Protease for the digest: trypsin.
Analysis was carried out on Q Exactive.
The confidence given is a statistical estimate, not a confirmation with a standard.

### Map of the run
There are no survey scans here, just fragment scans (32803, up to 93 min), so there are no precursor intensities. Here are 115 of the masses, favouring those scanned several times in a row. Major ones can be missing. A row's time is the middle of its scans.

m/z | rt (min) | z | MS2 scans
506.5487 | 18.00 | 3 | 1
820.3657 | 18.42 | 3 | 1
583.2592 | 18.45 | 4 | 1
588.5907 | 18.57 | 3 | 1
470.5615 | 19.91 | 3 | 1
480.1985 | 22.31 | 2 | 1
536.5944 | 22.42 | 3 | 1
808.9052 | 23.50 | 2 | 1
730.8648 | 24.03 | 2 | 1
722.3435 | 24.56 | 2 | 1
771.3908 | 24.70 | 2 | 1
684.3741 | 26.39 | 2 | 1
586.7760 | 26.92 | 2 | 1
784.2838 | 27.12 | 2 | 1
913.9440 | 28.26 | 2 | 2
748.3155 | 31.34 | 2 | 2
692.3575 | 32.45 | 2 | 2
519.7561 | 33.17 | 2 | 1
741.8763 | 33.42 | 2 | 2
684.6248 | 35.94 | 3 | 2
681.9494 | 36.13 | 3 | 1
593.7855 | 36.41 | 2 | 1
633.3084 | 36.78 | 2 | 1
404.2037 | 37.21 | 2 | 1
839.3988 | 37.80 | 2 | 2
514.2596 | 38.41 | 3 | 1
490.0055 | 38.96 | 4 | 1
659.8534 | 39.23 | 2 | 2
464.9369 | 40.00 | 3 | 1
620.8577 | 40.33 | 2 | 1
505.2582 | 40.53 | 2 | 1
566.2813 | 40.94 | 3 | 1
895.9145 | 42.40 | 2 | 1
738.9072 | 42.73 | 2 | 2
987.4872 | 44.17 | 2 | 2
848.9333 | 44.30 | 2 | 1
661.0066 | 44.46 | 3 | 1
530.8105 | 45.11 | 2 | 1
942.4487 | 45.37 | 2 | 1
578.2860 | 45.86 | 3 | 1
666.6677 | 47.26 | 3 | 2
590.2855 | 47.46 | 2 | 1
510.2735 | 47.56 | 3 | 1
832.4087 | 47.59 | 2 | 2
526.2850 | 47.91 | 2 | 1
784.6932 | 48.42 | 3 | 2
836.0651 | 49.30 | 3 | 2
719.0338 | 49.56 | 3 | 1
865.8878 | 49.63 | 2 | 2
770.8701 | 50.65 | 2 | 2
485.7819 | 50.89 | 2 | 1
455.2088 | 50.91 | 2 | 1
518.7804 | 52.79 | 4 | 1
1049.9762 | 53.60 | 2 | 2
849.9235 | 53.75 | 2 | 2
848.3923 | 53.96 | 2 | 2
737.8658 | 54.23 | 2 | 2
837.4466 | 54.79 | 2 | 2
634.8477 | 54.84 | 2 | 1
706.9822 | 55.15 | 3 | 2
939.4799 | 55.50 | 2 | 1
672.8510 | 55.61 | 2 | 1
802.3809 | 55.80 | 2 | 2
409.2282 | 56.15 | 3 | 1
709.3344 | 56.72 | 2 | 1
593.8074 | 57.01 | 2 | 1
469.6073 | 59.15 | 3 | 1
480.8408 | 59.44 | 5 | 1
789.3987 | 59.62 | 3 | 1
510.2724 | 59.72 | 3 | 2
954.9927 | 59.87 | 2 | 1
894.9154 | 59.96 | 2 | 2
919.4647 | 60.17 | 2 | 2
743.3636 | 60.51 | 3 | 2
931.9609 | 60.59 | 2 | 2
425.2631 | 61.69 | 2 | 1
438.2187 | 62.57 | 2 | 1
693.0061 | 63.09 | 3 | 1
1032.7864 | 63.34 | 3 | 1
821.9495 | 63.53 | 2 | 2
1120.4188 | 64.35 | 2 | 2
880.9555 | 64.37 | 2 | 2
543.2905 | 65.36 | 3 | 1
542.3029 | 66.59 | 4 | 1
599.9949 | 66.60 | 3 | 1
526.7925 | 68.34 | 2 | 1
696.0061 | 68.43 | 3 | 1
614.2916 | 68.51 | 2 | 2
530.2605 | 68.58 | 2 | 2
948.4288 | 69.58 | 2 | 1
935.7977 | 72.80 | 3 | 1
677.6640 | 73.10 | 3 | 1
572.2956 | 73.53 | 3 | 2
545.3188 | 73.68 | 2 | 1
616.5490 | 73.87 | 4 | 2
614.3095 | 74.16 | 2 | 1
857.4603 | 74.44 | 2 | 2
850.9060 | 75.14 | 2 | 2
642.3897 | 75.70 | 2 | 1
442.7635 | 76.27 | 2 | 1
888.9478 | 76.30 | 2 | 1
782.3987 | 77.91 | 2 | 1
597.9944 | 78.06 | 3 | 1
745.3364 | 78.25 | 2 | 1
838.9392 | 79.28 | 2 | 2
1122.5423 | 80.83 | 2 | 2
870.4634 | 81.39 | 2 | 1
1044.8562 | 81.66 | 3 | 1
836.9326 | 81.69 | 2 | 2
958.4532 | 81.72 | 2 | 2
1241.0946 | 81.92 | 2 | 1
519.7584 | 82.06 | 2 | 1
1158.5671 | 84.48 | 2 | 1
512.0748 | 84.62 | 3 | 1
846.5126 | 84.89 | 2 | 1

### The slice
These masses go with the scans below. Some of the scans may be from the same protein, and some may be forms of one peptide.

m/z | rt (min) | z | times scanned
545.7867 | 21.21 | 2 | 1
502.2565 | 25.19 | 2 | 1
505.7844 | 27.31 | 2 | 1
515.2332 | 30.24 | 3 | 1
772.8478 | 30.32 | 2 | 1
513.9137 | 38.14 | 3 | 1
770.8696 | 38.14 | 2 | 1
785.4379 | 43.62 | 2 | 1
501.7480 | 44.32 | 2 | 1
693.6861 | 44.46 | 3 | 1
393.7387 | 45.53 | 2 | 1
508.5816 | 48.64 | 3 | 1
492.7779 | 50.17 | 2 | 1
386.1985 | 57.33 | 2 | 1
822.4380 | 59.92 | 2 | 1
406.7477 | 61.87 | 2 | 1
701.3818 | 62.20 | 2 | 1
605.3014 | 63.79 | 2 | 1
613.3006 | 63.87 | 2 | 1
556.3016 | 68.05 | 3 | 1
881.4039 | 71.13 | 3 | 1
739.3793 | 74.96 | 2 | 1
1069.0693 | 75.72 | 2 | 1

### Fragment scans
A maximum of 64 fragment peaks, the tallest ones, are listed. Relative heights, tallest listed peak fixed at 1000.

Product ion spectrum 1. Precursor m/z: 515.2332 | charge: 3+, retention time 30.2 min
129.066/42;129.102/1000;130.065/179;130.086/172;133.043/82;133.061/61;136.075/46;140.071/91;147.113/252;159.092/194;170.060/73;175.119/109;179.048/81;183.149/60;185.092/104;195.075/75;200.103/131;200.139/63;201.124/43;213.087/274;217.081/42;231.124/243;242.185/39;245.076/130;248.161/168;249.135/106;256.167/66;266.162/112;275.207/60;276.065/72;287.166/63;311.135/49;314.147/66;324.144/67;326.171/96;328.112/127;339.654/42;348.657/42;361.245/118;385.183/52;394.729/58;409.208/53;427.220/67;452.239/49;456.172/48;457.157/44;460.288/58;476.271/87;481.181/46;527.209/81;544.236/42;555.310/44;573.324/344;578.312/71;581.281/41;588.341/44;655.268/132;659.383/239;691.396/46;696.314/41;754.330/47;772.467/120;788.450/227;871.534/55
Possible peptides:
  KHWEDC(+57.02)DPDLTK (0.99)
Annotation:
129.066/42 none;129.102/1000 y1-H2O;130.065/179 none;130.086/172 y1-NH3;133.043/82 imm. C(cam);133.061/61 none;136.075/46 none;140.071/91 none;147.113/252 y1;159.092/194 imm. W;170.060/73 none;175.119/109 none;179.048/81 none;183.149/60 none;185.092/104 none;195.075/75 none;200.103/131 none;200.139/63 none;201.124/43 none;213.087/274 none;217.081/42 none;231.124/243 none;242.185/39 none;245.076/130 none;248.161/168 y2;249.135/106 b2-NH3;256.167/66 none;266.162/112 b2;275.207/60 none;276.065/72 none;287.166/63 y5++;311.135/49 none;314.147/66 none;324.144/67 none;326.171/96 int(PDL);328.112/127 int(DPD);339.654/42 b5-H2O++;348.657/42 b5++;361.245/118 y3;385.183/52 none;394.729/58 none;409.208/53 none;427.220/67 int(PDLT);452.239/49 b3;456.172/48 none;457.157/44 none;460.288/58 none;476.271/87 y4;481.181/46 none;527.209/81 none;544.236/42 none;555.310/44 y5-H2O;573.324/344 y5;578.312/71 none;581.281/41 b4;588.341/44 none;655.268/132 none;659.383/239 none;691.396/46 none;696.314/41 b5;754.330/47 none;772.467/120 none;788.450/227 none;871.534/55 none

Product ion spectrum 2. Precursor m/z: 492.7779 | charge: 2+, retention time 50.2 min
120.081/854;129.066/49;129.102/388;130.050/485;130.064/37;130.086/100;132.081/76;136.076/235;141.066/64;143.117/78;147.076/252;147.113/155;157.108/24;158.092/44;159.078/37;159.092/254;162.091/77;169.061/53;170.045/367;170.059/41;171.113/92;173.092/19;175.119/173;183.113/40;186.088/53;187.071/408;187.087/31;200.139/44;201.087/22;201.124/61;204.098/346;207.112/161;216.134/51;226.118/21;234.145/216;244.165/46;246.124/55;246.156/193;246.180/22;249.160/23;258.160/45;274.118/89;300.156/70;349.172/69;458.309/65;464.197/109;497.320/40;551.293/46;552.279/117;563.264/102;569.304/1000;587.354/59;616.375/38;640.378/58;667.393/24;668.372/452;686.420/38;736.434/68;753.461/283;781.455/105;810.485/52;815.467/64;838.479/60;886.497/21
Possible peptides:
  RPSLDVIGQ (0.98)
Annotation:
120.081/854 none;129.066/49 y1-H2O;129.102/388 none;130.050/485 y1-NH3;130.064/37 none;130.086/100 none;132.081/76 none;136.076/235 none;141.066/64 none;143.117/78 none;147.076/252 y1;147.113/155 none;157.108/24 none;158.092/44 none;159.078/37 none;159.092/254 none;162.091/77 none;169.061/53 none;170.045/367 none;170.059/41 none;171.113/92 none;173.092/19 none;175.119/173 none;183.113/40 none;186.088/53 y2-H2O;187.071/408 y2-NH3;187.087/31 none;200.139/44 none;201.087/22 none;201.124/61 none;204.098/346 y2;207.112/161 none;216.134/51 none;226.118/21 none;234.145/216 none;244.165/46 none;246.124/55 none;246.156/193 none;246.180/22 none;249.160/23 none;258.160/45 none;274.118/89 none;300.156/70 y3-NH3;349.172/69 none;458.309/65 none;464.197/109 none;497.320/40 none;551.293/46 b5-H2O;552.279/117 b5-NH3;563.264/102 none;569.304/1000 b5;587.354/59 none;616.375/38 none;640.378/58 a6;667.393/24 none;668.372/452 b6;686.420/38 none;736.434/68 none;753.461/283 a7;781.455/105 b7;810.485/52 a8;815.467/64 none;838.479/60 b8;886.497/21 none

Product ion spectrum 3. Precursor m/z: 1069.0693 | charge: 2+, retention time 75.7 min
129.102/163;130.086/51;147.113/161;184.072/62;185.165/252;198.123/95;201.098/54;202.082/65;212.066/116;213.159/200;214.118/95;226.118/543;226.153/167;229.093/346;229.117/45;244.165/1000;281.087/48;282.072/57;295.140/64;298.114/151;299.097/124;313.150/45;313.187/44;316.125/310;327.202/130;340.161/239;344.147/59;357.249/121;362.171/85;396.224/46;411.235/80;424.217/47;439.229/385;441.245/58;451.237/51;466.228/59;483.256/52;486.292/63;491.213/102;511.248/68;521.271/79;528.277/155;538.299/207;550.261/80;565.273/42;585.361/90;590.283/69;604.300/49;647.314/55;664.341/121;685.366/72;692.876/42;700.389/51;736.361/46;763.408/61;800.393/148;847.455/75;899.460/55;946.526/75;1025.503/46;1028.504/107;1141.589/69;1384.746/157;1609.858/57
Possible peptides:
  LVNNSPQPQNVVFDVEIPK (0.99)
Annotation:
129.102/163 y1-H2O;130.086/51 y1-NH3;147.113/161 y1;184.072/62 none;185.165/252 a2;198.123/95 none;201.098/54 none;202.082/65 none;212.066/116 none;213.159/200 b2;214.118/95 none;226.118/543 none;226.153/167 y2-H2O;229.093/346 none;229.117/45 none;244.165/1000 y2;281.087/48 none;282.072/57 none;295.140/64 int(SPQ-H2O);298.114/151 int(NNS-H2O);299.097/124 none;313.150/45 int(SPQ);313.187/44 int(NVV);316.125/310 int(NNS);327.202/130 b3;340.161/239 int(PQN);344.147/59 int(DVE);357.249/121 y3;362.171/85 int(VFD);396.224/46 none;411.235/80 none;424.217/47 b4-NH3;439.229/385 int(PQNV);441.245/58 b4;451.237/51 none;466.228/59 none;483.256/52 none;486.292/63 y4;491.213/102 int(FDVE);511.248/68 b5-NH3;521.271/79 none;528.277/155 b5;538.299/207 int(PQNVV);550.261/80 none;565.273/42 int(PQPQN);585.361/90 y5;590.283/69 none;604.300/49 none;647.314/55 none;664.341/121 int(PQPQNV);685.366/72 int(PQNVVF);692.876/42 y12++;700.389/51 y6;736.361/46 b7-NH3;763.408/61 none;800.393/148 none;847.455/75 y7;899.460/55 none;946.526/75 y8;1025.503/46 none;1028.504/107 none;1141.589/69 none;1384.746/157 y12;1609.858/57 y14

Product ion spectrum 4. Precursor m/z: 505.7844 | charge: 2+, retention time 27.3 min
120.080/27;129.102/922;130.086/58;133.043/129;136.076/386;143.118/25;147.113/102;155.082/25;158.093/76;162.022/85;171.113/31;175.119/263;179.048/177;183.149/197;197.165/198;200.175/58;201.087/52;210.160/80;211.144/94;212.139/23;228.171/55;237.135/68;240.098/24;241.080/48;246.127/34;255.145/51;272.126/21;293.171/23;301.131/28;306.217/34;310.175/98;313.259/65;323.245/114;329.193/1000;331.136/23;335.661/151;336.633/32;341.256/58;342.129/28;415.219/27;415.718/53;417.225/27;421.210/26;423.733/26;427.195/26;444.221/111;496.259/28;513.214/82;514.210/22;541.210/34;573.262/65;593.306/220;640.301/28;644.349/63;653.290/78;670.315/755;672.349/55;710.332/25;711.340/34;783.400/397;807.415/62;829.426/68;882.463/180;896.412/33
Possible peptides:
  KVLPEDGPR (0.99)
Annotation:
120.080/27 none;129.102/922 none;130.086/58 none;133.043/129 none;136.076/386 none;143.118/25 none;147.113/102 none;155.082/25 int(GP);158.093/76 y1-NH3;162.022/85 none;171.113/31 none;175.119/263 y1;179.048/177 none;183.149/197 none;197.165/198 none;200.175/58 a2;201.087/52 none;210.160/80 b2-H2O;211.144/94 b2-NH3;212.139/23 none;228.171/55 b2;237.135/68 none;240.098/24 none;241.080/48 none;246.127/34 none;255.145/51 y2-NH3;272.126/21 none;293.171/23 none;301.131/28 none;306.217/34 none;310.175/98 none;313.259/65 a3;323.245/114 b3-H2O;329.193/1000 y3;331.136/23 none;335.661/151 y6++;336.633/32 none;341.256/58 b3;342.129/28 int(PED);415.219/27 none;415.718/53 none;417.225/27 none;421.210/26 none;423.733/26 none;427.195/26 y4-NH3;444.221/111 y4;496.259/28 none;513.214/82 none;514.210/22 none;541.210/34 none;573.262/65 y5;593.306/220 none;640.301/28 none;644.349/63 none;653.290/78 y6-NH3;670.315/755 y6;672.349/55 none;710.332/25 none;711.340/34 none;783.400/397 y7;807.415/62 none;829.426/68 none;882.463/180 y8;896.412/33 none

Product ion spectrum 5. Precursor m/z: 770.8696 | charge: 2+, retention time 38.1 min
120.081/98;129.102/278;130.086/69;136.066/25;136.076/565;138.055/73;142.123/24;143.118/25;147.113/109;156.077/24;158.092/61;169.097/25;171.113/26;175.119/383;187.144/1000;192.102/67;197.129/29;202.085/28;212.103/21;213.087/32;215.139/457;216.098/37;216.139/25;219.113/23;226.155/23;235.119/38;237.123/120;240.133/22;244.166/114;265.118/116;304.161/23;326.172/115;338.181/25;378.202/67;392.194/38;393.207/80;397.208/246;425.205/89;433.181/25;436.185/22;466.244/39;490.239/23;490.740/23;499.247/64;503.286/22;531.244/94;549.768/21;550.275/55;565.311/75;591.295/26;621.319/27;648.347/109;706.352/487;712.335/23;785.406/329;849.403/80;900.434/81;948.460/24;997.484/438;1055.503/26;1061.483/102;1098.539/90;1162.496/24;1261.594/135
Possible peptides:
  TIYTPDHM(+15.99)VQYR via the M+1 peak (0.99)
Annotation:
120.081/98 none;129.102/278 none;130.086/69 none;136.066/25 none;136.076/565 imm. Y;138.055/73 none;142.123/24 none;143.118/25 none;147.113/109 none;156.077/24 none;158.092/61 y1-NH3;169.097/25 none;171.113/26 none;175.119/383 y1;187.144/1000 a2;192.102/67 none;197.129/29 b2-H2O;202.085/28 none;212.103/21 none;213.087/32 int(PD);215.139/457 b2;216.098/37 none;216.139/25 none;219.113/23 none;226.155/23 none;235.119/38 none;237.123/120 int(YT-CO);240.133/22 none;244.166/114 none;265.118/116 int(YT);304.161/23 none;326.172/115 none;338.181/25 y2;378.202/67 b3;392.194/38 none;393.207/80 y6-CH4SO++;397.208/246 none;425.205/89 y6++;433.181/25 none;436.185/22 none;466.244/39 y3;490.239/23 none;490.740/23 none;499.247/64 y8-CH4SO++;503.286/22 none;531.244/94 y8++;549.768/21 none;550.275/55 none;565.311/75 y4;591.295/26 none;621.319/27 none;648.347/109 y5-CH4SO;706.352/487 none;712.335/23 none;785.406/329 y6-CH4SO;849.403/80 y6;900.434/81 y7-CH4SO;948.460/24 none;997.484/438 y8-CH4SO;1055.503/26 none;1061.483/102 y8;1098.539/90 y9-CH4SO;1162.496/24 none;1261.594/135 y10-CH4SO

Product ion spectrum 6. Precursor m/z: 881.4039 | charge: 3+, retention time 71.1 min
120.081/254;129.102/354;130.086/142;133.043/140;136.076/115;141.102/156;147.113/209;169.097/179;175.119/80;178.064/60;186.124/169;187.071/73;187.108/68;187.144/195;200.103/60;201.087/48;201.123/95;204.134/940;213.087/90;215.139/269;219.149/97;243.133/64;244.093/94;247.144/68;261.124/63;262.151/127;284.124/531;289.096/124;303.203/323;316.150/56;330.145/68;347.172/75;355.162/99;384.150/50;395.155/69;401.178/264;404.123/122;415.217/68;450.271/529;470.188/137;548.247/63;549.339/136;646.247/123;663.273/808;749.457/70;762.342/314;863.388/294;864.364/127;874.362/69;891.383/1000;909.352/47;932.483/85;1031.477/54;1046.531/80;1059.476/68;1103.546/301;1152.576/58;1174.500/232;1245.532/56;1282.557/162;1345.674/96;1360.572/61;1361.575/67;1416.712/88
Possible peptides:
  REDFDVEPADADGAC(+57.02)QDSLVFVGK via the M+2 peak (0.99)
Annotation:
120.081/254 imm. F;129.102/354 y1-H2O;130.086/142 y1-NH3;133.043/140 imm. C(cam);136.076/115 none;141.102/156 int(PA-CO);147.113/209 y1;169.097/179 int(PA);175.119/80 none;178.064/60 none;186.124/169 y2-H2O;187.071/73 int(AD);187.108/68 y2-NH3;187.144/195 none;200.103/60 none;201.087/48 none;201.123/95 int(SL);204.134/940 y2;213.087/90 none;215.139/269 none;219.149/97 int(VF-CO);243.133/64 none;244.093/94 int(QD);247.144/68 int(VF);261.124/63 none;262.151/127 none;284.124/531 int(PAD);289.096/124 int(C(+57.02)Q);303.203/323 y3;316.150/56 int(DSL);330.145/68 none;347.172/75 none;355.162/99 int(PADA);384.150/50 b3-NH3;395.155/69 none;401.178/264 b3;404.123/122 int(C(+57.02)QD);415.217/68 int(DSLV);450.271/529 y4;470.188/137 int(PADAD);548.247/63 b4;549.339/136 y5;646.247/123 b5-NH3;663.273/808 b5;749.457/70 y7;762.342/314 b6;863.388/294 a7;864.364/127 none;874.362/69 b7-NH3;891.383/1000 b7;909.352/47 none;932.483/85 none;1031.477/54 a9;1046.531/80 none;1059.476/68 b9;1103.546/301 none;1152.576/58 y10;1174.500/232 b10;1245.532/56 b11;1282.557/162 none;1345.674/96 none;1360.572/61 b12;1361.575/67 b12 isotope;1416.712/88 none

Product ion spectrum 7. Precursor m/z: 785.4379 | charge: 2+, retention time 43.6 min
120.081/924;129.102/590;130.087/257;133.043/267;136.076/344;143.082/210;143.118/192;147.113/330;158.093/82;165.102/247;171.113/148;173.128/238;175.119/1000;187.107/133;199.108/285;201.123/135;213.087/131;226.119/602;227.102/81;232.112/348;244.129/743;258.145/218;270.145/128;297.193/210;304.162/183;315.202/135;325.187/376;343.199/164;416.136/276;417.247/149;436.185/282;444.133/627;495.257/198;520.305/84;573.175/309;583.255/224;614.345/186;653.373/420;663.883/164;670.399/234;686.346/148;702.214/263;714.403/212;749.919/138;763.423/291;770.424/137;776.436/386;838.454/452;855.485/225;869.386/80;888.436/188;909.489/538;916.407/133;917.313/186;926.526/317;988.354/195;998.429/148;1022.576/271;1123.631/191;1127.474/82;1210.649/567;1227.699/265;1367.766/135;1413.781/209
Possible peptides:
  AATVSTLAGQPLRER (0.99)
Annotation:
120.081/924 none;129.102/590 none;130.087/257 none;133.043/267 none;136.076/344 none;143.082/210 b2;143.118/192 none;147.113/330 none;158.093/82 y1-NH3;165.102/247 none;171.113/148 none;173.128/238 int(TV-CO);175.119/1000 y1;187.107/133 int(VS);199.108/285 none;201.123/135 int(TV);213.087/131 none;226.119/602 b3-H2O;227.102/81 none;232.112/348 none;244.129/743 b3;258.145/218 none;270.145/128 none;297.193/210 none;304.162/183 y2;315.202/135 a4;325.187/376 b4-H2O;343.199/164 b4;416.136/276 none;417.247/149 none;436.185/282 none;444.133/627 none;495.257/198 none;520.305/84 y9++;573.175/309 none;583.255/224 none;614.345/186 y11++;653.373/420 y5-NH3;663.883/164 y12++;670.399/234 y5;686.346/148 none;702.214/263 none;714.403/212 y13++;749.919/138 y14++;763.423/291 none;770.424/137 none;776.436/386 precursor-H2O++;838.454/452 y7-NH3;855.485/225 y7;869.386/80 none;888.436/188 none;909.489/538 y8-NH3;916.407/133 none;917.313/186 none;926.526/317 y8;988.354/195 none;998.429/148 none;1022.576/271 y9-NH3;1123.631/191 y10-NH3;1127.474/82 none;1210.649/567 y11-NH3;1227.699/265 none;1367.766/135 none;1413.781/209 none

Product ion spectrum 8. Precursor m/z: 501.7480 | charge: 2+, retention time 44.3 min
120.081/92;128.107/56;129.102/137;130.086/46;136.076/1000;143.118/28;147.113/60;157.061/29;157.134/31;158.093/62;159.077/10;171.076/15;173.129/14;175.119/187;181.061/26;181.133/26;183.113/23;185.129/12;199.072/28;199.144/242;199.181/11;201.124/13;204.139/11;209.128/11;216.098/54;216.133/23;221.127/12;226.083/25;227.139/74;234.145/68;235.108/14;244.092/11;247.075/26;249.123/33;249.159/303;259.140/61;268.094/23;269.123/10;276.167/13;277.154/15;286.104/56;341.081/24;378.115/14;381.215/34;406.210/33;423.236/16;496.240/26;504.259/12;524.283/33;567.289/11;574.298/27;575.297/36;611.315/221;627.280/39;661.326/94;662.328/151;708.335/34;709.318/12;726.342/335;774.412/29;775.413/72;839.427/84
Possible peptides:
  YLDSTFTR (0.99)
Annotation:
120.081/92 imm. F;128.107/56 none;129.102/137 none;130.086/46 none;136.076/1000 imm. Y;143.118/28 none;147.113/60 none;157.061/29 none;157.134/31 none;158.093/62 y1-NH3;159.077/10 none;171.076/15 none;173.129/14 none;175.119/187 y1;181.061/26 none;181.133/26 none;183.113/23 none;185.129/12 none;199.072/28 none;199.144/242 none;199.181/11 none;201.124/13 none;204.139/11 none;209.128/11 none;216.098/54 none;216.133/23 none;221.127/12 int(TF-CO);226.083/25 none;227.139/74 none;234.145/68 none;235.108/14 none;244.092/11 none;247.075/26 none;249.123/33 int(TF);249.159/303 a2;259.140/61 none;268.094/23 none;269.123/10 none;276.167/13 y2;277.154/15 b2;286.104/56 none;341.081/24 none;378.115/14 none;381.215/34 none;406.210/33 y3-NH3;423.236/16 y3;496.240/26 none;504.259/12 none;524.283/33 y4;567.289/11 none;574.298/27 none;575.297/36 none;611.315/221 y5;627.280/39 none;661.326/94 none;662.328/151 none;708.335/34 y6-H2O;709.318/12 b6-H2O;726.342/335 y6;774.412/29 none;775.413/72 none;839.427/84 y7

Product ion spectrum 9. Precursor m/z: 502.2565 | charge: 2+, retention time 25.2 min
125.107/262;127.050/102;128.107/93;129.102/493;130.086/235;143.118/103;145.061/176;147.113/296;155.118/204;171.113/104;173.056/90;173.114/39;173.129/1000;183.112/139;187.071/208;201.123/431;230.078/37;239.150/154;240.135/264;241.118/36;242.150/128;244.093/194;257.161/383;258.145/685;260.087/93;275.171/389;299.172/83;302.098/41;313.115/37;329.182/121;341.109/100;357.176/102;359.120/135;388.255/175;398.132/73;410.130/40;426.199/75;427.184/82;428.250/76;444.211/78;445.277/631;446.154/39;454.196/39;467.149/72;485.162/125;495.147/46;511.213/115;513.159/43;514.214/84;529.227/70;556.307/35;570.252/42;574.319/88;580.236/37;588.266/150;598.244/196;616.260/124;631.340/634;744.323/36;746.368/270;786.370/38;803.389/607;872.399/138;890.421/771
Possible peptides:
  LSGN(+0.98)GEGLQK (0.98)
Annotation:
125.107/262 none;127.050/102 int(SG-H2O);128.107/93 none;129.102/493 y1-H2O;130.086/235 y1-NH3;143.118/103 int(GL-CO);145.061/176 int(SG);147.113/296 y1;155.118/204 none;171.113/104 int(GL);173.056/90 int(GN(+0.98));173.114/39 none;173.129/1000 a2;183.112/139 b2-H2O;187.071/208 int(GE);201.123/431 b2;230.078/37 int(GN(+0.98)G);239.150/154 none;240.135/264 b3-H2O;241.118/36 none;242.150/128 int(LQ);244.093/194 int(GEG);257.161/383 y2-H2O;258.145/685 b3;260.087/93 int(SGN(+0.98));275.171/389 y2;299.172/83 int(GLQ);302.098/41 int(N(+0.98)GE);313.115/37 none;329.182/121 none;341.109/100 none;357.176/102 int(GEGL);359.120/135 int(GN(+0.98)GE);388.255/175 y3;398.132/73 none;410.130/40 none;426.199/75 none;427.184/82 none;428.250/76 y4-NH3;444.211/78 none;445.277/631 y4;446.154/39 none;454.196/39 none;467.149/72 none;485.162/125 none;495.147/46 none;511.213/115 none;513.159/43 none;514.214/84 none;529.227/70 none;556.307/35 y5-H2O;570.252/42 none;574.319/88 y5;580.236/37 none;588.266/150 a7;598.244/196 b7-H2O;616.260/124 b7;631.340/634 y6;744.323/36 none;746.368/270 y7;786.370/38 none;803.389/607 y8;872.399/138 none;890.421/771 y9

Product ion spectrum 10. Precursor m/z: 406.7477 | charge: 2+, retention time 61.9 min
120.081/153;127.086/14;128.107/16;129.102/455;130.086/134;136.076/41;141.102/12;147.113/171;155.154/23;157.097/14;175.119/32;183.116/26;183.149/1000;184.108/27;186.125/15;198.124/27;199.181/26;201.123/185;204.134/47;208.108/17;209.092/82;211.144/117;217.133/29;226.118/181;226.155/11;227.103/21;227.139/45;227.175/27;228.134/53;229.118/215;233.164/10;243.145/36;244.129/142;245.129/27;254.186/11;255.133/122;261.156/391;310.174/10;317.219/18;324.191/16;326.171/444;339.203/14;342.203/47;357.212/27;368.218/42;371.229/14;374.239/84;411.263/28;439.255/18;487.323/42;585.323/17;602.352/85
Possible peptides:
  (+26.02)-ALDLINK (0.90)
Annotation:
120.081/153 none;127.086/14 none;128.107/16 none;129.102/455 y1-H2O;130.086/134 y1-NH3;136.076/41 none;141.102/12 none;147.113/171 y1;155.154/23 none;157.097/14 none;175.119/32 none;183.116/26 none;183.149/1000 a2;184.108/27 none;186.125/15 none;198.124/27 none;199.181/26 int(LI-CO);201.123/185 int(LD-CO);204.134/47 none;208.108/17 none;209.092/82 none;211.144/117 b2;217.133/29 none;226.118/181 none;226.155/11 none;227.103/21 none;227.139/45 none;227.175/27 int(LI);228.134/53 int(IN);229.118/215 int(LD);233.164/10 none;243.145/36 y2-H2O;244.129/142 y2-NH3;245.129/27 none;254.186/11 none;255.133/122 none;261.156/391 y2;310.174/10 none;317.219/18 none;324.191/16 none;326.171/444 b3;339.203/14 none;342.203/47 int(LDL);357.212/27 y3-NH3;368.218/42 none;371.229/14 none;374.239/84 y3;411.263/28 a4;439.255/18 b4;487.323/42 y4;585.323/17 y5-NH3;602.352/85 y5

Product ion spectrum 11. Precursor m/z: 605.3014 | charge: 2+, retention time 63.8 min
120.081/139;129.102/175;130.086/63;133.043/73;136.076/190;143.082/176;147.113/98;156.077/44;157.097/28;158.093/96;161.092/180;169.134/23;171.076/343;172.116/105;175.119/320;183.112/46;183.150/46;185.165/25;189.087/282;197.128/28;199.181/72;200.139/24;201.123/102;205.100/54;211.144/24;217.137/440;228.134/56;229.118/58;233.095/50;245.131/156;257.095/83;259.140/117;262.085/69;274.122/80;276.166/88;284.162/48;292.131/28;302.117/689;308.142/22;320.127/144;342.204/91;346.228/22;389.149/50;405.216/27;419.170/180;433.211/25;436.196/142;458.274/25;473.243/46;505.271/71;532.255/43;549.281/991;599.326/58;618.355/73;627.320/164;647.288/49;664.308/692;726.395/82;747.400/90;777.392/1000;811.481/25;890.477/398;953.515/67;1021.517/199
Possible peptides:
  STMILDIC(+57.02)TR (0.99)
Annotation:
120.081/139 none;129.102/175 none;130.086/63 none;133.043/73 imm. C(cam);136.076/190 none;143.082/176 none;147.113/98 none;156.077/44 none;157.097/28 none;158.093/96 y1-NH3;161.092/180 a2;169.134/23 none;171.076/343 b2-H2O;172.116/105 none;175.119/320 y1;183.112/46 none;183.150/46 none;185.165/25 none;189.087/282 b2;197.128/28 none;199.181/72 none;200.139/24 none;201.123/102 int(LD-CO);205.100/54 int(TM-CO);211.144/24 none;217.137/440 int(MI-CO);228.134/56 none;229.118/58 int(LD);233.095/50 int(TM);245.131/156 int(MI);257.095/83 none;259.140/117 y2-NH3;262.085/69 int(C(+57.02)T);274.122/80 int(IC(+57.02));276.166/88 y2;284.162/48 none;292.131/28 a3;302.117/689 b3-H2O;308.142/22 none;320.127/144 b3;342.204/91 int(ILD);346.228/22 none;389.149/50 int(DIC(+57.02));405.216/27 a4;419.170/180 y3-NH3;433.211/25 b4;436.196/142 y3;458.274/25 none;473.243/46 int(MILD);505.271/71 none;532.255/43 y4-NH3;549.281/991 y4;599.326/58 none;618.355/73 none;627.320/164 none;647.288/49 none;664.308/692 y5;726.395/82 none;747.400/90 none;777.392/1000 y6;811.481/25 none;890.477/398 y7;953.515/67 none;1021.517/199 y8

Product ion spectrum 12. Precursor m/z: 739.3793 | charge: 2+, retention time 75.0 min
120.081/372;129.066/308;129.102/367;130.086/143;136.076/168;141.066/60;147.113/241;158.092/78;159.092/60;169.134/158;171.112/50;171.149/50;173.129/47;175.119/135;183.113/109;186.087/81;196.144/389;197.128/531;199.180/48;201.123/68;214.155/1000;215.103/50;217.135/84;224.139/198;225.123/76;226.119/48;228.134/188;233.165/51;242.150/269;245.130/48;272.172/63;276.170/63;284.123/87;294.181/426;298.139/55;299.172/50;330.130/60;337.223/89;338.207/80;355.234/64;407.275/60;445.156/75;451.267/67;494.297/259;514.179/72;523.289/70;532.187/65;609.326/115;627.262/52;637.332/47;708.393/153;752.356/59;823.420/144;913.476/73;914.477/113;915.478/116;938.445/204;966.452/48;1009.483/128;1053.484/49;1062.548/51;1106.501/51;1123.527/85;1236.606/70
Possible peptides:
  QILNADDVDSIFK (0.99)
Annotation:
120.081/372 imm. F;129.066/308 none;129.102/367 y1-H2O;130.086/143 y1-NH3;136.076/168 none;141.066/60 none;147.113/241 y1;158.092/78 int(NA-CO);159.092/60 none;169.134/158 none;171.112/50 none;171.149/50 none;173.129/47 int(SI-CO);175.119/135 none;183.113/109 int(SI-H2O);186.087/81 int(NA);196.144/389 none;197.128/531 none;199.180/48 none;201.123/68 int(SI);214.155/1000 a2;215.103/50 int(DV);217.135/84 none;224.139/198 b2-H2O;225.123/76 b2-NH3;226.119/48 none;228.134/188 int(LN);233.165/51 none;242.150/269 b2;245.130/48 none;272.172/63 none;276.170/63 y2-H2O;284.123/87 none;294.181/426 y2;298.139/55 none;299.172/50 int(LNA);330.130/60 int(DDV);337.223/89 b3-H2O;338.207/80 b3-NH3;355.234/64 b3;407.275/60 none;445.156/75 int(DDVD);451.267/67 b4-H2O;494.297/259 y4;514.179/72 none;523.289/70 b5-NH3;532.187/65 none;609.326/115 y5;627.262/52 none;637.332/47 b6-H2O;708.393/153 y6;752.356/59 b7-H2O;823.420/144 y7;913.476/73 none;914.477/113 none;915.478/116 none;938.445/204 y8;966.452/48 b9-H2O;1009.483/128 y9;1053.484/49 b10-H2O;1062.548/51 none;1106.501/51 y10-NH3;1123.527/85 y10;1236.606/70 y11

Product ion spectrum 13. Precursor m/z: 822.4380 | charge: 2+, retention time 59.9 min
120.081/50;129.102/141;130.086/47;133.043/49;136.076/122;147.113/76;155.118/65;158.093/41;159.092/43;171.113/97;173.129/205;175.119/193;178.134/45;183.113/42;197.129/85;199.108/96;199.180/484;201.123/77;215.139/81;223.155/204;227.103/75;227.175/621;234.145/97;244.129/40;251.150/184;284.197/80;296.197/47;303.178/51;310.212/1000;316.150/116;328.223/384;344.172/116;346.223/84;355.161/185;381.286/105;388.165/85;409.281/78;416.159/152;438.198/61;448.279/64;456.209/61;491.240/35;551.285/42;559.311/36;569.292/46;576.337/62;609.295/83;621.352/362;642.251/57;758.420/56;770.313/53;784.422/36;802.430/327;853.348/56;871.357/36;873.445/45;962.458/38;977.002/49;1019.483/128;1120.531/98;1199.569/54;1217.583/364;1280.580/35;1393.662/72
Possible peptides:
  LLTVPTGC(+57.02)PEQTLSK (0.99)
Annotation:
120.081/50 none;129.102/141 y1-H2O;130.086/47 y1-NH3;133.043/49 imm. C(cam);136.076/122 none;147.113/76 y1;155.118/65 none;158.093/41 none;159.092/43 none;171.113/97 int(PT-CO);173.129/205 int(TV-CO);175.119/193 none;178.134/45 none;183.113/42 int(TV-H2O);197.129/85 int(VP);199.108/96 int(PT);199.180/484 a2;201.123/77 int(TV);215.139/81 int(LT);223.155/204 none;227.103/75 int(PE);227.175/621 b2;234.145/97 y2;244.129/40 none;251.150/184 none;284.197/80 none;296.197/47 none;303.178/51 none;310.212/1000 b3-H2O;316.150/116 none;328.223/384 b3;344.172/116 none;346.223/84 none;355.161/185 int(PEQ);381.286/105 none;388.165/85 none;409.281/78 b4-H2O;416.159/152 int(PTGC(+57.02));438.198/61 none;448.279/64 y4;456.209/61 int(PEQT);491.240/35 none;551.285/42 none;559.311/36 y5-NH3;569.292/46 int(PEQTL);576.337/62 y5;609.295/83 y11++;621.352/362 none;642.251/57 int(PTGC(+57.02)PE);758.420/56 none;770.313/53 none;784.422/36 y7-H2O;802.430/327 y7;853.348/56 none;871.357/36 none;873.445/45 none;962.458/38 y8;977.002/49 none;1019.483/128 y9;1120.531/98 y10;1199.569/54 y11-H2O;1217.583/364 y11;1280.580/35 none;1393.662/72 none
Likely interfering peptide: HLLEYDDVLNEQR (2+), giving 175.119: y1, 251.150: b2, 303.178: y2, 758.420: y6, 873.445: y7, 1280.580: y10, 1393.662: y11

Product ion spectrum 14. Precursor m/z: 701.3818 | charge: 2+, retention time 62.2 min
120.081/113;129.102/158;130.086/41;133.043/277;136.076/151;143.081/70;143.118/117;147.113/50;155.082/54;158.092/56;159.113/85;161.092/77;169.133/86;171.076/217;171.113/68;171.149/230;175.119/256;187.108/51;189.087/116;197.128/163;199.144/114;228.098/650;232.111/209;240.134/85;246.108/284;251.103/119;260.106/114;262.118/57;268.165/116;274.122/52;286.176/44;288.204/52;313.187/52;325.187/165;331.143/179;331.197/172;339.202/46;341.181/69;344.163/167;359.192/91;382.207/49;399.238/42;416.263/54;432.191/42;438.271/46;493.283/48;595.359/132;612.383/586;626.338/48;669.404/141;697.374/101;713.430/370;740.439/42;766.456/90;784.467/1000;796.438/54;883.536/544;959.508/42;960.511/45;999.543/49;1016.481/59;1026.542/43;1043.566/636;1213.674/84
Possible peptides:
  STGLC(+57.02)VATPVQLR (0.99)
Annotation:
120.081/113 none;129.102/158 none;130.086/41 none;133.043/277 imm. C(cam);136.076/151 none;143.081/70 none;143.118/117 int(GL-CO);147.113/50 none;155.082/54 none;158.092/56 y1-NH3;159.113/85 none;161.092/77 a2;169.133/86 int(PV-CO);171.076/217 b2-H2O;171.113/68 int(GL);171.149/230 none;175.119/256 y1;187.108/51 none;189.087/116 b2;197.128/163 int(PV);199.144/114 none;228.098/650 b3-H2O;232.111/209 int(C(+57.02)V-CO);240.134/85 none;246.108/284 b3;251.103/119 none;260.106/114 int(C(+57.02)V);262.118/57 none;268.165/116 none;274.122/52 int(LC(+57.02));286.176/44 none;288.204/52 y2;313.187/52 none;325.187/165 int(PVQ);331.143/179 int(GLC(+57.02));331.197/172 a4;339.202/46 none;341.181/69 b4-H2O;344.163/167 none;359.192/91 b4;382.207/49 none;399.238/42 y3-NH3;416.263/54 y3;432.191/42 int(TGLC(+57.02));438.271/46 int(PVQL);493.283/48 none;595.359/132 y5-NH3;612.383/586 y5;626.338/48 none;669.404/141 none;697.374/101 none;713.430/370 y6;740.439/42 none;766.456/90 y7-H2O;784.467/1000 y7;796.438/54 none;883.536/544 y8;959.508/42 none;960.511/45 none;999.543/49 none;1016.481/59 none;1026.542/43 y9-NH3;1043.566/636 y9;1213.674/84 y11

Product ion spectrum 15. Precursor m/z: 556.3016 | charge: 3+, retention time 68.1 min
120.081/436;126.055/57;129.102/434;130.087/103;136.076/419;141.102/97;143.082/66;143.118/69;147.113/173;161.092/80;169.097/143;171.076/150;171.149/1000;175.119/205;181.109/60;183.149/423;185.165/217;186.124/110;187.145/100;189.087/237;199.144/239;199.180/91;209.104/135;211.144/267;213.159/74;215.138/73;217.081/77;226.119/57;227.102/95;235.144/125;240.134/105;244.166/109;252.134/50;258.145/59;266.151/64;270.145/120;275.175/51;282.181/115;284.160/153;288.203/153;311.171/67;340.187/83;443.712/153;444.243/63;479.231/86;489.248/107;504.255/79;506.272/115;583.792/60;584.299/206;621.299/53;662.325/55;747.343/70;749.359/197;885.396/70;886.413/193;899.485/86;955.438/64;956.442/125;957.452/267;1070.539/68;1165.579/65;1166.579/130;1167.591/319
Possible peptides:
  VVSTLPIAHQDW(+31.99)LR (0.90)
Annotation:
120.081/436 none;126.055/57 none;129.102/434 none;130.087/103 none;136.076/419 none;141.102/97 none;143.082/66 none;143.118/69 none;147.113/173 none;161.092/80 none;169.097/143 none;171.076/150 none;171.149/1000 a2;175.119/205 y1;181.109/60 none;183.149/423 none;185.165/217 none;186.124/110 none;187.145/100 none;189.087/237 none;199.144/239 b2;199.180/91 none;209.104/135 none;211.144/267 none;213.159/74 none;215.138/73 none;217.081/77 none;226.119/57 none;227.102/95 none;235.144/125 none;240.134/105 none;244.166/109 none;252.134/50 none;258.145/59 none;266.151/64 none;270.145/120 none;275.175/51 none;282.181/115 int(PIA);284.160/153 none;288.203/153 y2;311.171/67 none;340.187/83 none;443.712/153 y6++;444.243/63 none;479.231/86 y7++;489.248/107 y3-NH3;504.255/79 none;506.272/115 y3;583.792/60 none;584.299/206 y9++;621.299/53 y4;662.325/55 int(PIAHQD);747.343/70 none;749.359/197 y5;885.396/70 none;886.413/193 y6;899.485/86 none;955.438/64 none;956.442/125 none;957.452/267 y7;1070.539/68 y8;1165.579/65 none;1166.579/130 none;1167.591/319 y9

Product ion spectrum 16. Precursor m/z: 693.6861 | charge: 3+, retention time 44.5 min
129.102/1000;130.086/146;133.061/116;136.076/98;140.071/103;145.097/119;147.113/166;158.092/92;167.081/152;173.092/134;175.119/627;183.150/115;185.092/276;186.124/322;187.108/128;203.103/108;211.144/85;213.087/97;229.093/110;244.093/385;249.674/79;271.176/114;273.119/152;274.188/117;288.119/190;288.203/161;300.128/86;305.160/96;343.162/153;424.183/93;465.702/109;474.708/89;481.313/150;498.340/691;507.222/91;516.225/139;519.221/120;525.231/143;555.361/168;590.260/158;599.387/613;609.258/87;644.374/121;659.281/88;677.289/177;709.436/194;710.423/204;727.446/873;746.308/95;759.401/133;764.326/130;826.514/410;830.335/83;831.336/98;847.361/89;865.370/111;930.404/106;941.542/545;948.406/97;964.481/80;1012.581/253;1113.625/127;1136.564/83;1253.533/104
Possible peptides:
  KNM(+15.99)EASSTTTADVQTPILR (0.99)
Annotation:
129.102/1000 none;130.086/146 none;133.061/116 none;136.076/98 none;140.071/103 none;145.097/119 int(TA-CO);147.113/166 none;158.092/92 y1-NH3;167.081/152 none;173.092/134 int(TA);175.119/627 y1;183.150/115 int(PI-CO);185.092/276 int(TT-H2O);186.124/322 none;187.108/128 none;203.103/108 int(TT);211.144/85 int(PI);213.087/97 none;229.093/110 none;244.093/385 none;249.674/79 y4++;271.176/114 y2-NH3;273.119/152 none;274.188/117 none;288.119/190 int(EAS);288.203/161 y2;300.128/86 none;305.160/96 none;343.162/153 int(DVQ);424.183/93 b8-H2O++;465.702/109 none;474.708/89 b9-H2O++;481.313/150 y4-NH3;498.340/691 y4;507.222/91 none;516.225/139 none;519.221/120 b4;525.231/143 b10-H2O++;555.361/168 none;590.260/158 b5;599.387/613 y5;609.258/87 none;644.374/121 none;659.281/88 b6-H2O;677.289/177 b6;709.436/194 y6-H2O;710.423/204 y6-NH3;727.446/873 y6;746.308/95 b7-H2O;759.401/133 none;764.326/130 b7;826.514/410 y7;830.335/83 none;831.336/98 none;847.361/89 b8-H2O;865.370/111 b8;930.404/106 none;941.542/545 y8;948.406/97 b9-H2O;964.481/80 none;1012.581/253 y9;1113.625/127 y10;1136.564/83 none;1253.533/104 b12

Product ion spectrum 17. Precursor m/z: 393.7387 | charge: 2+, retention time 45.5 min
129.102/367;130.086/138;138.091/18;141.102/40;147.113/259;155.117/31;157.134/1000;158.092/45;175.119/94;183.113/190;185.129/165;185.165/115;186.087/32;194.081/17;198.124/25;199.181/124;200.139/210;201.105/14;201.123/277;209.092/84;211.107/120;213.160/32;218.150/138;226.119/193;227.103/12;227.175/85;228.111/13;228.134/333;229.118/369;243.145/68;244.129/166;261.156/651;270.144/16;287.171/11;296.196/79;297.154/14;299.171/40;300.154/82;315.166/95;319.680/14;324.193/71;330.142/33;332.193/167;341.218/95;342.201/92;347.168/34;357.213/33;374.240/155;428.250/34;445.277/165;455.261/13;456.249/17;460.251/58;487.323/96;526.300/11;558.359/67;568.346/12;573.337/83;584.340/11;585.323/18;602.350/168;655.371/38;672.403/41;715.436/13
Compared with scan 10, the neutral mass is about 26.02 Da lighter. The peaks in common include that scan's y1, y2, y3, y4 and y5. Moved by the same mass: that scan's b2 to 185.129, b3 to 300.154.
Possible peptides:
  ALDLINK (0.99)
Annotation:
129.102/367 y1-H2O;130.086/138 y1-NH3;138.091/18 none;141.102/40 none;147.113/259 y1;155.117/31 none;157.134/1000 a2;158.092/45 none;175.119/94 none;183.113/190 none;185.129/165 b2;185.165/115 none;186.087/32 none;194.081/17 none;198.124/25 none;199.181/124 int(LI-CO);200.139/210 int(IN-CO);201.105/14 none;201.123/277 int(LD-CO);209.092/84 none;211.107/120 none;213.160/32 none;218.150/138 none;226.119/193 none;227.103/12 none;227.175/85 int(LI);228.111/13 none;228.134/333 int(IN);229.118/369 int(LD);243.145/68 y2-H2O;244.129/166 y2-NH3;261.156/651 y2;270.144/16 none;287.171/11 none;296.196/79 none;297.154/14 none;299.171/40 none;300.154/82 b3;315.166/95 none;319.680/14 none;324.193/71 none;330.142/33 none;332.193/167 none;341.218/95 int(LIN);342.201/92 int(LDL);347.168/34 none;357.213/33 y3-NH3;374.240/155 y3;428.250/34 none;445.277/165 none;455.261/13 none;456.249/17 none;460.251/58 none;487.323/96 y4;526.300/11 none;558.359/67 none;568.346/12 none;573.337/83 none;584.340/11 y5-H2O;585.323/18 y5-NH3;602.350/168 y5;655.371/38 none;672.403/41 none;715.436/13 y6

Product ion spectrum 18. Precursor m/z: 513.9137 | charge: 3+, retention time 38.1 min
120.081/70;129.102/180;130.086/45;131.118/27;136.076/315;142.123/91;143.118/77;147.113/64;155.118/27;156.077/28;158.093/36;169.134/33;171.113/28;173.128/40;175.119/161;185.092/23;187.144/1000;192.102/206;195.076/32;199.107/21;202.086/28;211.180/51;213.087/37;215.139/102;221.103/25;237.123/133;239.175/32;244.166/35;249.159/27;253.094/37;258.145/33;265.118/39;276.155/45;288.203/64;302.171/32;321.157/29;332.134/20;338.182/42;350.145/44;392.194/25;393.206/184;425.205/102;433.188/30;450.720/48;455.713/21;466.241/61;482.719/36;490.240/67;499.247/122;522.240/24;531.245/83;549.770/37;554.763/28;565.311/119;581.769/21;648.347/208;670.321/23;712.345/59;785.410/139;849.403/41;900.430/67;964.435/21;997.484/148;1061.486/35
Possible peptides:
  TIYTPDHM(+15.99)VQYR (0.99)
Annotation:
120.081/70 none;129.102/180 none;130.086/45 none;131.118/27 none;136.076/315 imm. Y;142.123/91 none;143.118/77 none;147.113/64 none;155.118/27 none;156.077/28 none;158.093/36 y1-NH3;169.134/33 none;171.113/28 int(TP-CO);173.128/40 none;175.119/161 y1;185.092/23 int(PD-CO);187.144/1000 a2;192.102/206 none;195.076/32 none;199.107/21 int(TP);202.086/28 none;211.180/51 none;213.087/37 int(PD);215.139/102 b2;221.103/25 none;237.123/133 int(YT-CO);239.175/32 none;244.166/35 none;249.159/27 none;253.094/37 int(DH);258.145/33 none;265.118/39 int(YT);276.155/45 none;288.203/64 none;302.171/32 none;321.157/29 y2-NH3;332.134/20 none;338.182/42 y2;350.145/44 int(PDH);392.194/25 none;393.206/184 y6-CH4SO++;425.205/102 y6++;433.188/30 none;450.720/48 y7-CH4SO++;455.713/21 none;466.241/61 y3;482.719/36 y7++;490.240/67 none;499.247/122 y8-CH4SO++;522.240/24 y8-H2O++;531.245/83 y8++;549.770/37 y9-CH4SO++;554.763/28 none;565.311/119 y4;581.769/21 y9++;648.347/208 y5-CH4SO;670.321/23 none;712.345/59 y5;785.410/139 y6-CH4SO;849.403/41 y6;900.430/67 y7-CH4SO;964.435/21 y7;997.484/148 y8-CH4SO;1061.486/35 y8

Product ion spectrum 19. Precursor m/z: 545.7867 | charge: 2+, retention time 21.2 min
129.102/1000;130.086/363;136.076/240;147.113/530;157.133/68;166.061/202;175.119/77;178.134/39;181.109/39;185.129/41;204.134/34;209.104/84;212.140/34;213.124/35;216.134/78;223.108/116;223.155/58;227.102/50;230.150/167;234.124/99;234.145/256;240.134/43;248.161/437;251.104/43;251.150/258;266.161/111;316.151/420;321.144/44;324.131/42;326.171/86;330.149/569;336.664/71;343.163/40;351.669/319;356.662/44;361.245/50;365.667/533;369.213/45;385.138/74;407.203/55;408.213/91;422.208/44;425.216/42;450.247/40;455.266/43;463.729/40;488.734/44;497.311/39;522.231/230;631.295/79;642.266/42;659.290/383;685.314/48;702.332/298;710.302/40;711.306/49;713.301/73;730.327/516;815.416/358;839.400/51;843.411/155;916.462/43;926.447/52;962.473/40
Possible peptides:
  SYRDHAITK (0.99)
Annotation:
129.102/1000 y1-H2O;130.086/363 y1-NH3;136.076/240 imm. Y;147.113/530 y1;157.133/68 int(AI-CO);166.061/202 none;175.119/77 none;178.134/39 none;181.109/39 int(HA-CO);185.129/41 int(AI);204.134/34 none;209.104/84 int(HA);212.140/34 none;213.124/35 none;216.134/78 none;223.108/116 a2;223.155/58 none;227.102/50 none;230.150/167 y2-H2O;234.124/99 none;234.145/256 none;240.134/43 none;248.161/437 y2;251.104/43 b2;251.150/258 none;266.161/111 none;316.151/420 none;321.144/44 b5-H2O++;324.131/42 int(DHA);326.171/86 none;330.149/569 b5++;336.664/71 none;343.163/40 none;351.669/319 none;356.662/44 b6-H2O++;361.245/50 y3;365.667/533 b6++;369.213/45 none;385.138/74 none;407.203/55 b3;408.213/91 none;422.208/44 b7++;425.216/42 none;450.247/40 none;455.266/43 none;463.729/40 b8-H2O++;488.734/44 none;497.311/39 none;522.231/230 b4;631.295/79 a5;642.266/42 b5-NH3;659.290/383 b5;685.314/48 none;702.332/298 a6;710.302/40 none;711.306/49 none;713.301/73 b6-NH3;730.327/516 b6;815.416/358 a7;839.400/51 none;843.411/155 b7;916.462/43 none;926.447/52 b8-H2O;962.473/40 none

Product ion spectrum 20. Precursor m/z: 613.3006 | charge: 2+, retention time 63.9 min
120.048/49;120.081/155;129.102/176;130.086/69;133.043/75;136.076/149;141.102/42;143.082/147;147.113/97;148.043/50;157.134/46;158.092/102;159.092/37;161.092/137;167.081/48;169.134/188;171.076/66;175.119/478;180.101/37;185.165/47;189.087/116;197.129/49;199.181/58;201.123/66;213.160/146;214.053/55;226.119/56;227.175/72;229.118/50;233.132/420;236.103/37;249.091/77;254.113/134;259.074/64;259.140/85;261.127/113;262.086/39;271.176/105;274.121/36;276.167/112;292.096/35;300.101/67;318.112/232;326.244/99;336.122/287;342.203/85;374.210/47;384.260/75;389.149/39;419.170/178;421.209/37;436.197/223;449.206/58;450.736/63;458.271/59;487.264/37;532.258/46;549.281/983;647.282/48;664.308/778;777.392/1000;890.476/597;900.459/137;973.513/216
Compared with scan 11, this peptide measures about 16.00 Da heavier. The peaks in common include that scan's b2, y1, y2, y3, y4, y5, y6 and y7. Shifted by that mass: scan 11's b3 to 336.122, b4 to 449.206.
Possible peptides:
  STM(+15.99)ILDIC(+57.02)TR (0.99)
Annotation:
120.048/49 none;120.081/155 none;129.102/176 none;130.086/69 none;133.043/75 imm. C(cam);136.076/149 none;141.102/42 none;143.082/147 none;147.113/97 none;148.043/50 none;157.134/46 none;158.092/102 y1-NH3;159.092/37 none;161.092/137 a2;167.081/48 none;169.134/188 none;171.076/66 b2-H2O;175.119/478 y1;180.101/37 none;185.165/47 none;189.087/116 b2;197.129/49 none;199.181/58 int(IL-CO);201.123/66 int(LD-CO);213.160/146 none;214.053/55 none;226.119/56 none;227.175/72 int(IL);229.118/50 int(LD);233.132/420 int(M(+15.99)I-CO);236.103/37 none;249.091/77 int(TM(+15.99));254.113/134 none;259.074/64 none;259.140/85 y2-NH3;261.127/113 int(M(+15.99)I);262.086/39 int(C(+57.02)T);271.176/105 none;274.121/36 int(IC(+57.02));276.167/112 y2;292.096/35 none;300.101/67 none;318.112/232 b3-H2O;326.244/99 none;336.122/287 b3;342.203/85 int(ILD);374.210/47 int(M(+15.99)IL);384.260/75 none;389.149/39 int(DIC(+57.02));419.170/178 y3-NH3;421.209/37 a4;436.197/223 y3;449.206/58 b4;450.736/63 none;458.271/59 none;487.264/37 none;532.258/46 y4-NH3;549.281/983 y4;647.282/48 y5-NH3;664.308/778 y5;777.392/1000 y6;890.476/597 y7;900.459/137 none;973.513/216 y8-CH4SO

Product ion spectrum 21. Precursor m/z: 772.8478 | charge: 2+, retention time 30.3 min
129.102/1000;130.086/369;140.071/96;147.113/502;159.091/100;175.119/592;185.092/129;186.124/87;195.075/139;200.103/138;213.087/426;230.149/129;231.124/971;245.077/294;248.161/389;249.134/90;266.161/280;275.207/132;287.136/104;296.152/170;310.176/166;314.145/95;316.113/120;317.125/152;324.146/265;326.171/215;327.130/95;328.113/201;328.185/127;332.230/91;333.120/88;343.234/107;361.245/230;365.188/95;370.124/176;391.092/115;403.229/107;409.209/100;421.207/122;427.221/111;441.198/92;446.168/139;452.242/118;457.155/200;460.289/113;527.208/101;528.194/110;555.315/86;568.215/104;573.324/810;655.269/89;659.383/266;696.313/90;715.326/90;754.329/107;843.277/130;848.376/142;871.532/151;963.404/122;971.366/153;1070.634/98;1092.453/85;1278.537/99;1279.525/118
Possible peptides:
  KHWEDC(+57.02)DPDLTK via the M+1 peak (0.99)
Annotation:
129.102/1000 y1-H2O;130.086/369 y1-NH3;140.071/96 none;147.113/502 y1;159.091/100 imm. W;175.119/592 none;185.092/129 none;186.124/87 none;195.075/139 none;200.103/138 none;213.087/426 none;230.149/129 y2-H2O;231.124/971 none;245.077/294 none;248.161/389 y2;249.134/90 b2-NH3;266.161/280 b2;275.207/132 none;287.136/104 none;296.152/170 none;310.176/166 none;314.145/95 none;316.113/120 none;317.125/152 none;324.146/265 none;326.171/215 int(PDL);327.130/95 none;328.113/201 int(DPD);328.185/127 none;332.230/91 none;333.120/88 none;343.234/107 y3-H2O;361.245/230 y3;365.188/95 none;370.124/176 none;391.092/115 int(DC(+57.02)D);403.229/107 none;409.209/100 none;421.207/122 none;427.221/111 int(PDLT);441.198/92 int(DPDL);446.168/139 none;452.242/118 b3;457.155/200 none;460.289/113 none;527.208/101 none;528.194/110 none;555.315/86 y5-H2O;568.215/104 int(HWED);573.324/810 y5;655.269/89 none;659.383/266 none;696.313/90 b5;715.326/90 none;754.329/107 none;843.277/130 none;848.376/142 y7;871.532/151 none;963.404/122 y8;971.366/153 b7;1070.634/98 none;1092.453/85 y9;1278.537/99 y10;1279.525/118 b10-NH3

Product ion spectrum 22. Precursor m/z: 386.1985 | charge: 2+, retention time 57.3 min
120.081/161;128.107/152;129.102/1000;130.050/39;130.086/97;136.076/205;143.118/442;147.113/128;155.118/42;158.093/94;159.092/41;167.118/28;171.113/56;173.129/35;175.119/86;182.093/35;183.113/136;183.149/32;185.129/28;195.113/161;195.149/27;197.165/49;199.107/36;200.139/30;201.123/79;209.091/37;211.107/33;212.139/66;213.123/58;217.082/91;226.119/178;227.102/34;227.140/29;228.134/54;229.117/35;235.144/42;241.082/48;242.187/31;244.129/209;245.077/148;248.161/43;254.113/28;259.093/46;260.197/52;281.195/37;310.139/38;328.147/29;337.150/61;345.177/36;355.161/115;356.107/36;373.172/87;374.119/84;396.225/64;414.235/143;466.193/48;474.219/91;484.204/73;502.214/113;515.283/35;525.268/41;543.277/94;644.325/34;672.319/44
Possible peptides: no confident match

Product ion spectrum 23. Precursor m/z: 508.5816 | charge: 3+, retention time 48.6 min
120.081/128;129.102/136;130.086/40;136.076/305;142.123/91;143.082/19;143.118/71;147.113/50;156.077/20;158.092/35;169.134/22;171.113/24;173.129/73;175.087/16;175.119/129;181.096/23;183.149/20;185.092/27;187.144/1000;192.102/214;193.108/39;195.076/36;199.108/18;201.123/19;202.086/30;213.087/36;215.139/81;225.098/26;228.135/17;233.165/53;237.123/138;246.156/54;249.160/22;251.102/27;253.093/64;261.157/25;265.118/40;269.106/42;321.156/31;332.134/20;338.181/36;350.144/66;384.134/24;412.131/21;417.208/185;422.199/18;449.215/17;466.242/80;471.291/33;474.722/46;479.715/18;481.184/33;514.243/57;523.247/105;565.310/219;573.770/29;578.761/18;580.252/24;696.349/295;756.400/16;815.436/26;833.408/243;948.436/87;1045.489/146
Compared with scan 18, the neutral mass is about 16.00 Da lighter. Shared peaks include scan 18's b2, y1, y2, y3 and y4. Shifted by that mass, divided by the ion's charge: scan 18's y5 to 696.349, y6 to 833.408, y6++ to 417.208, y7 to 948.436, y7++ to 474.722.
Possible peptides:
  TIYTPDHMVQYR (0.99)
Annotation:
120.081/128 none;129.102/136 none;130.086/40 none;136.076/305 imm. Y;142.123/91 none;143.082/19 none;143.118/71 none;147.113/50 none;156.077/20 none;158.092/35 y1-NH3;169.134/22 none;171.113/24 int(TP-CO);173.129/73 none;175.087/16 none;175.119/129 y1;181.096/23 int(TP-H2O);183.149/20 none;185.092/27 int(PD-CO);187.144/1000 a2;192.102/214 none;193.108/39 none;195.076/36 none;199.108/18 int(TP);201.123/19 none;202.086/30 none;213.087/36 int(PD);215.139/81 b2;225.098/26 int(DH-CO);228.135/17 int(VQ);233.165/53 none;237.123/138 int(YT-CO);246.156/54 none;249.160/22 none;251.102/27 none;253.093/64 int(DH);261.157/25 none;265.118/40 int(YT);269.106/42 int(HM);321.156/31 y2-NH3;332.134/20 none;338.181/36 y2;350.144/66 int(PDH);384.134/24 int(DHM);412.131/21 none;417.208/185 y6++;422.199/18 none;449.215/17 y3-NH3;466.242/80 y3;471.291/33 none;474.722/46 y7++;479.715/18 none;481.184/33 int(PDHM);514.243/57 y8-H2O++;523.247/105 y8++;565.310/219 y4;573.770/29 y9++;578.761/18 none;580.252/24 int(PDHMV);696.349/295 y5;756.400/16 none;815.436/26 none;833.408/243 y6;948.436/87 y7;1045.489/146 y8

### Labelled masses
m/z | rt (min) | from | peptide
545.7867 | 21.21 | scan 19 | SYRDHAITK
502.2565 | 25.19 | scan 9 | LSGN(+0.98)GEGLQK
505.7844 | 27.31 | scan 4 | KVLPEDGPR
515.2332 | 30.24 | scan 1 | KHWEDC(+57.02)DPDLTK
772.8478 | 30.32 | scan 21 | KHWEDC(+57.02)DPDLTK via the M+1 peak
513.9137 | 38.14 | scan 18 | TIYTPDHM(+15.99)VQYR
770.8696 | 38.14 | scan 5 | TIYTPDHM(+15.99)VQYR via the M+1 peak
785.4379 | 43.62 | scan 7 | AATVSTLAGQPLRER
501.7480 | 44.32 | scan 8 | YLDSTFTR
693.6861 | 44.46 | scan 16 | KNM(+15.99)EASSTTTADVQTPILR
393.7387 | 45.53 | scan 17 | ALDLINK
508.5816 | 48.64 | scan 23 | TIYTPDHMVQYR
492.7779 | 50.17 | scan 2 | RPSLDVIGQ
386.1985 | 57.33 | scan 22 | not assigned
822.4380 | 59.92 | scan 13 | LLTVPTGC(+57.02)PEQTLSK
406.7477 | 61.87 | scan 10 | (+26.02)-ALDLINK
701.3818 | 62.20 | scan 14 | STGLC(+57.02)VATPVQLR
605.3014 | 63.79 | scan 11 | STMILDIC(+57.02)TR
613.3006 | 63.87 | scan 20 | STM(+15.99)ILDIC(+57.02)TR
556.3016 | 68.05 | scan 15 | VVSTLPIAHQDW(+31.99)LR
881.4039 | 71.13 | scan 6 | REDFDVEPADADGAC(+57.02)QDSLVFVGK via the M+2 peak
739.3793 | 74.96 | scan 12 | QILNADDVDSIFK
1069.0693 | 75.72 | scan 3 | LVNNSPQPQNVVFDVEIPK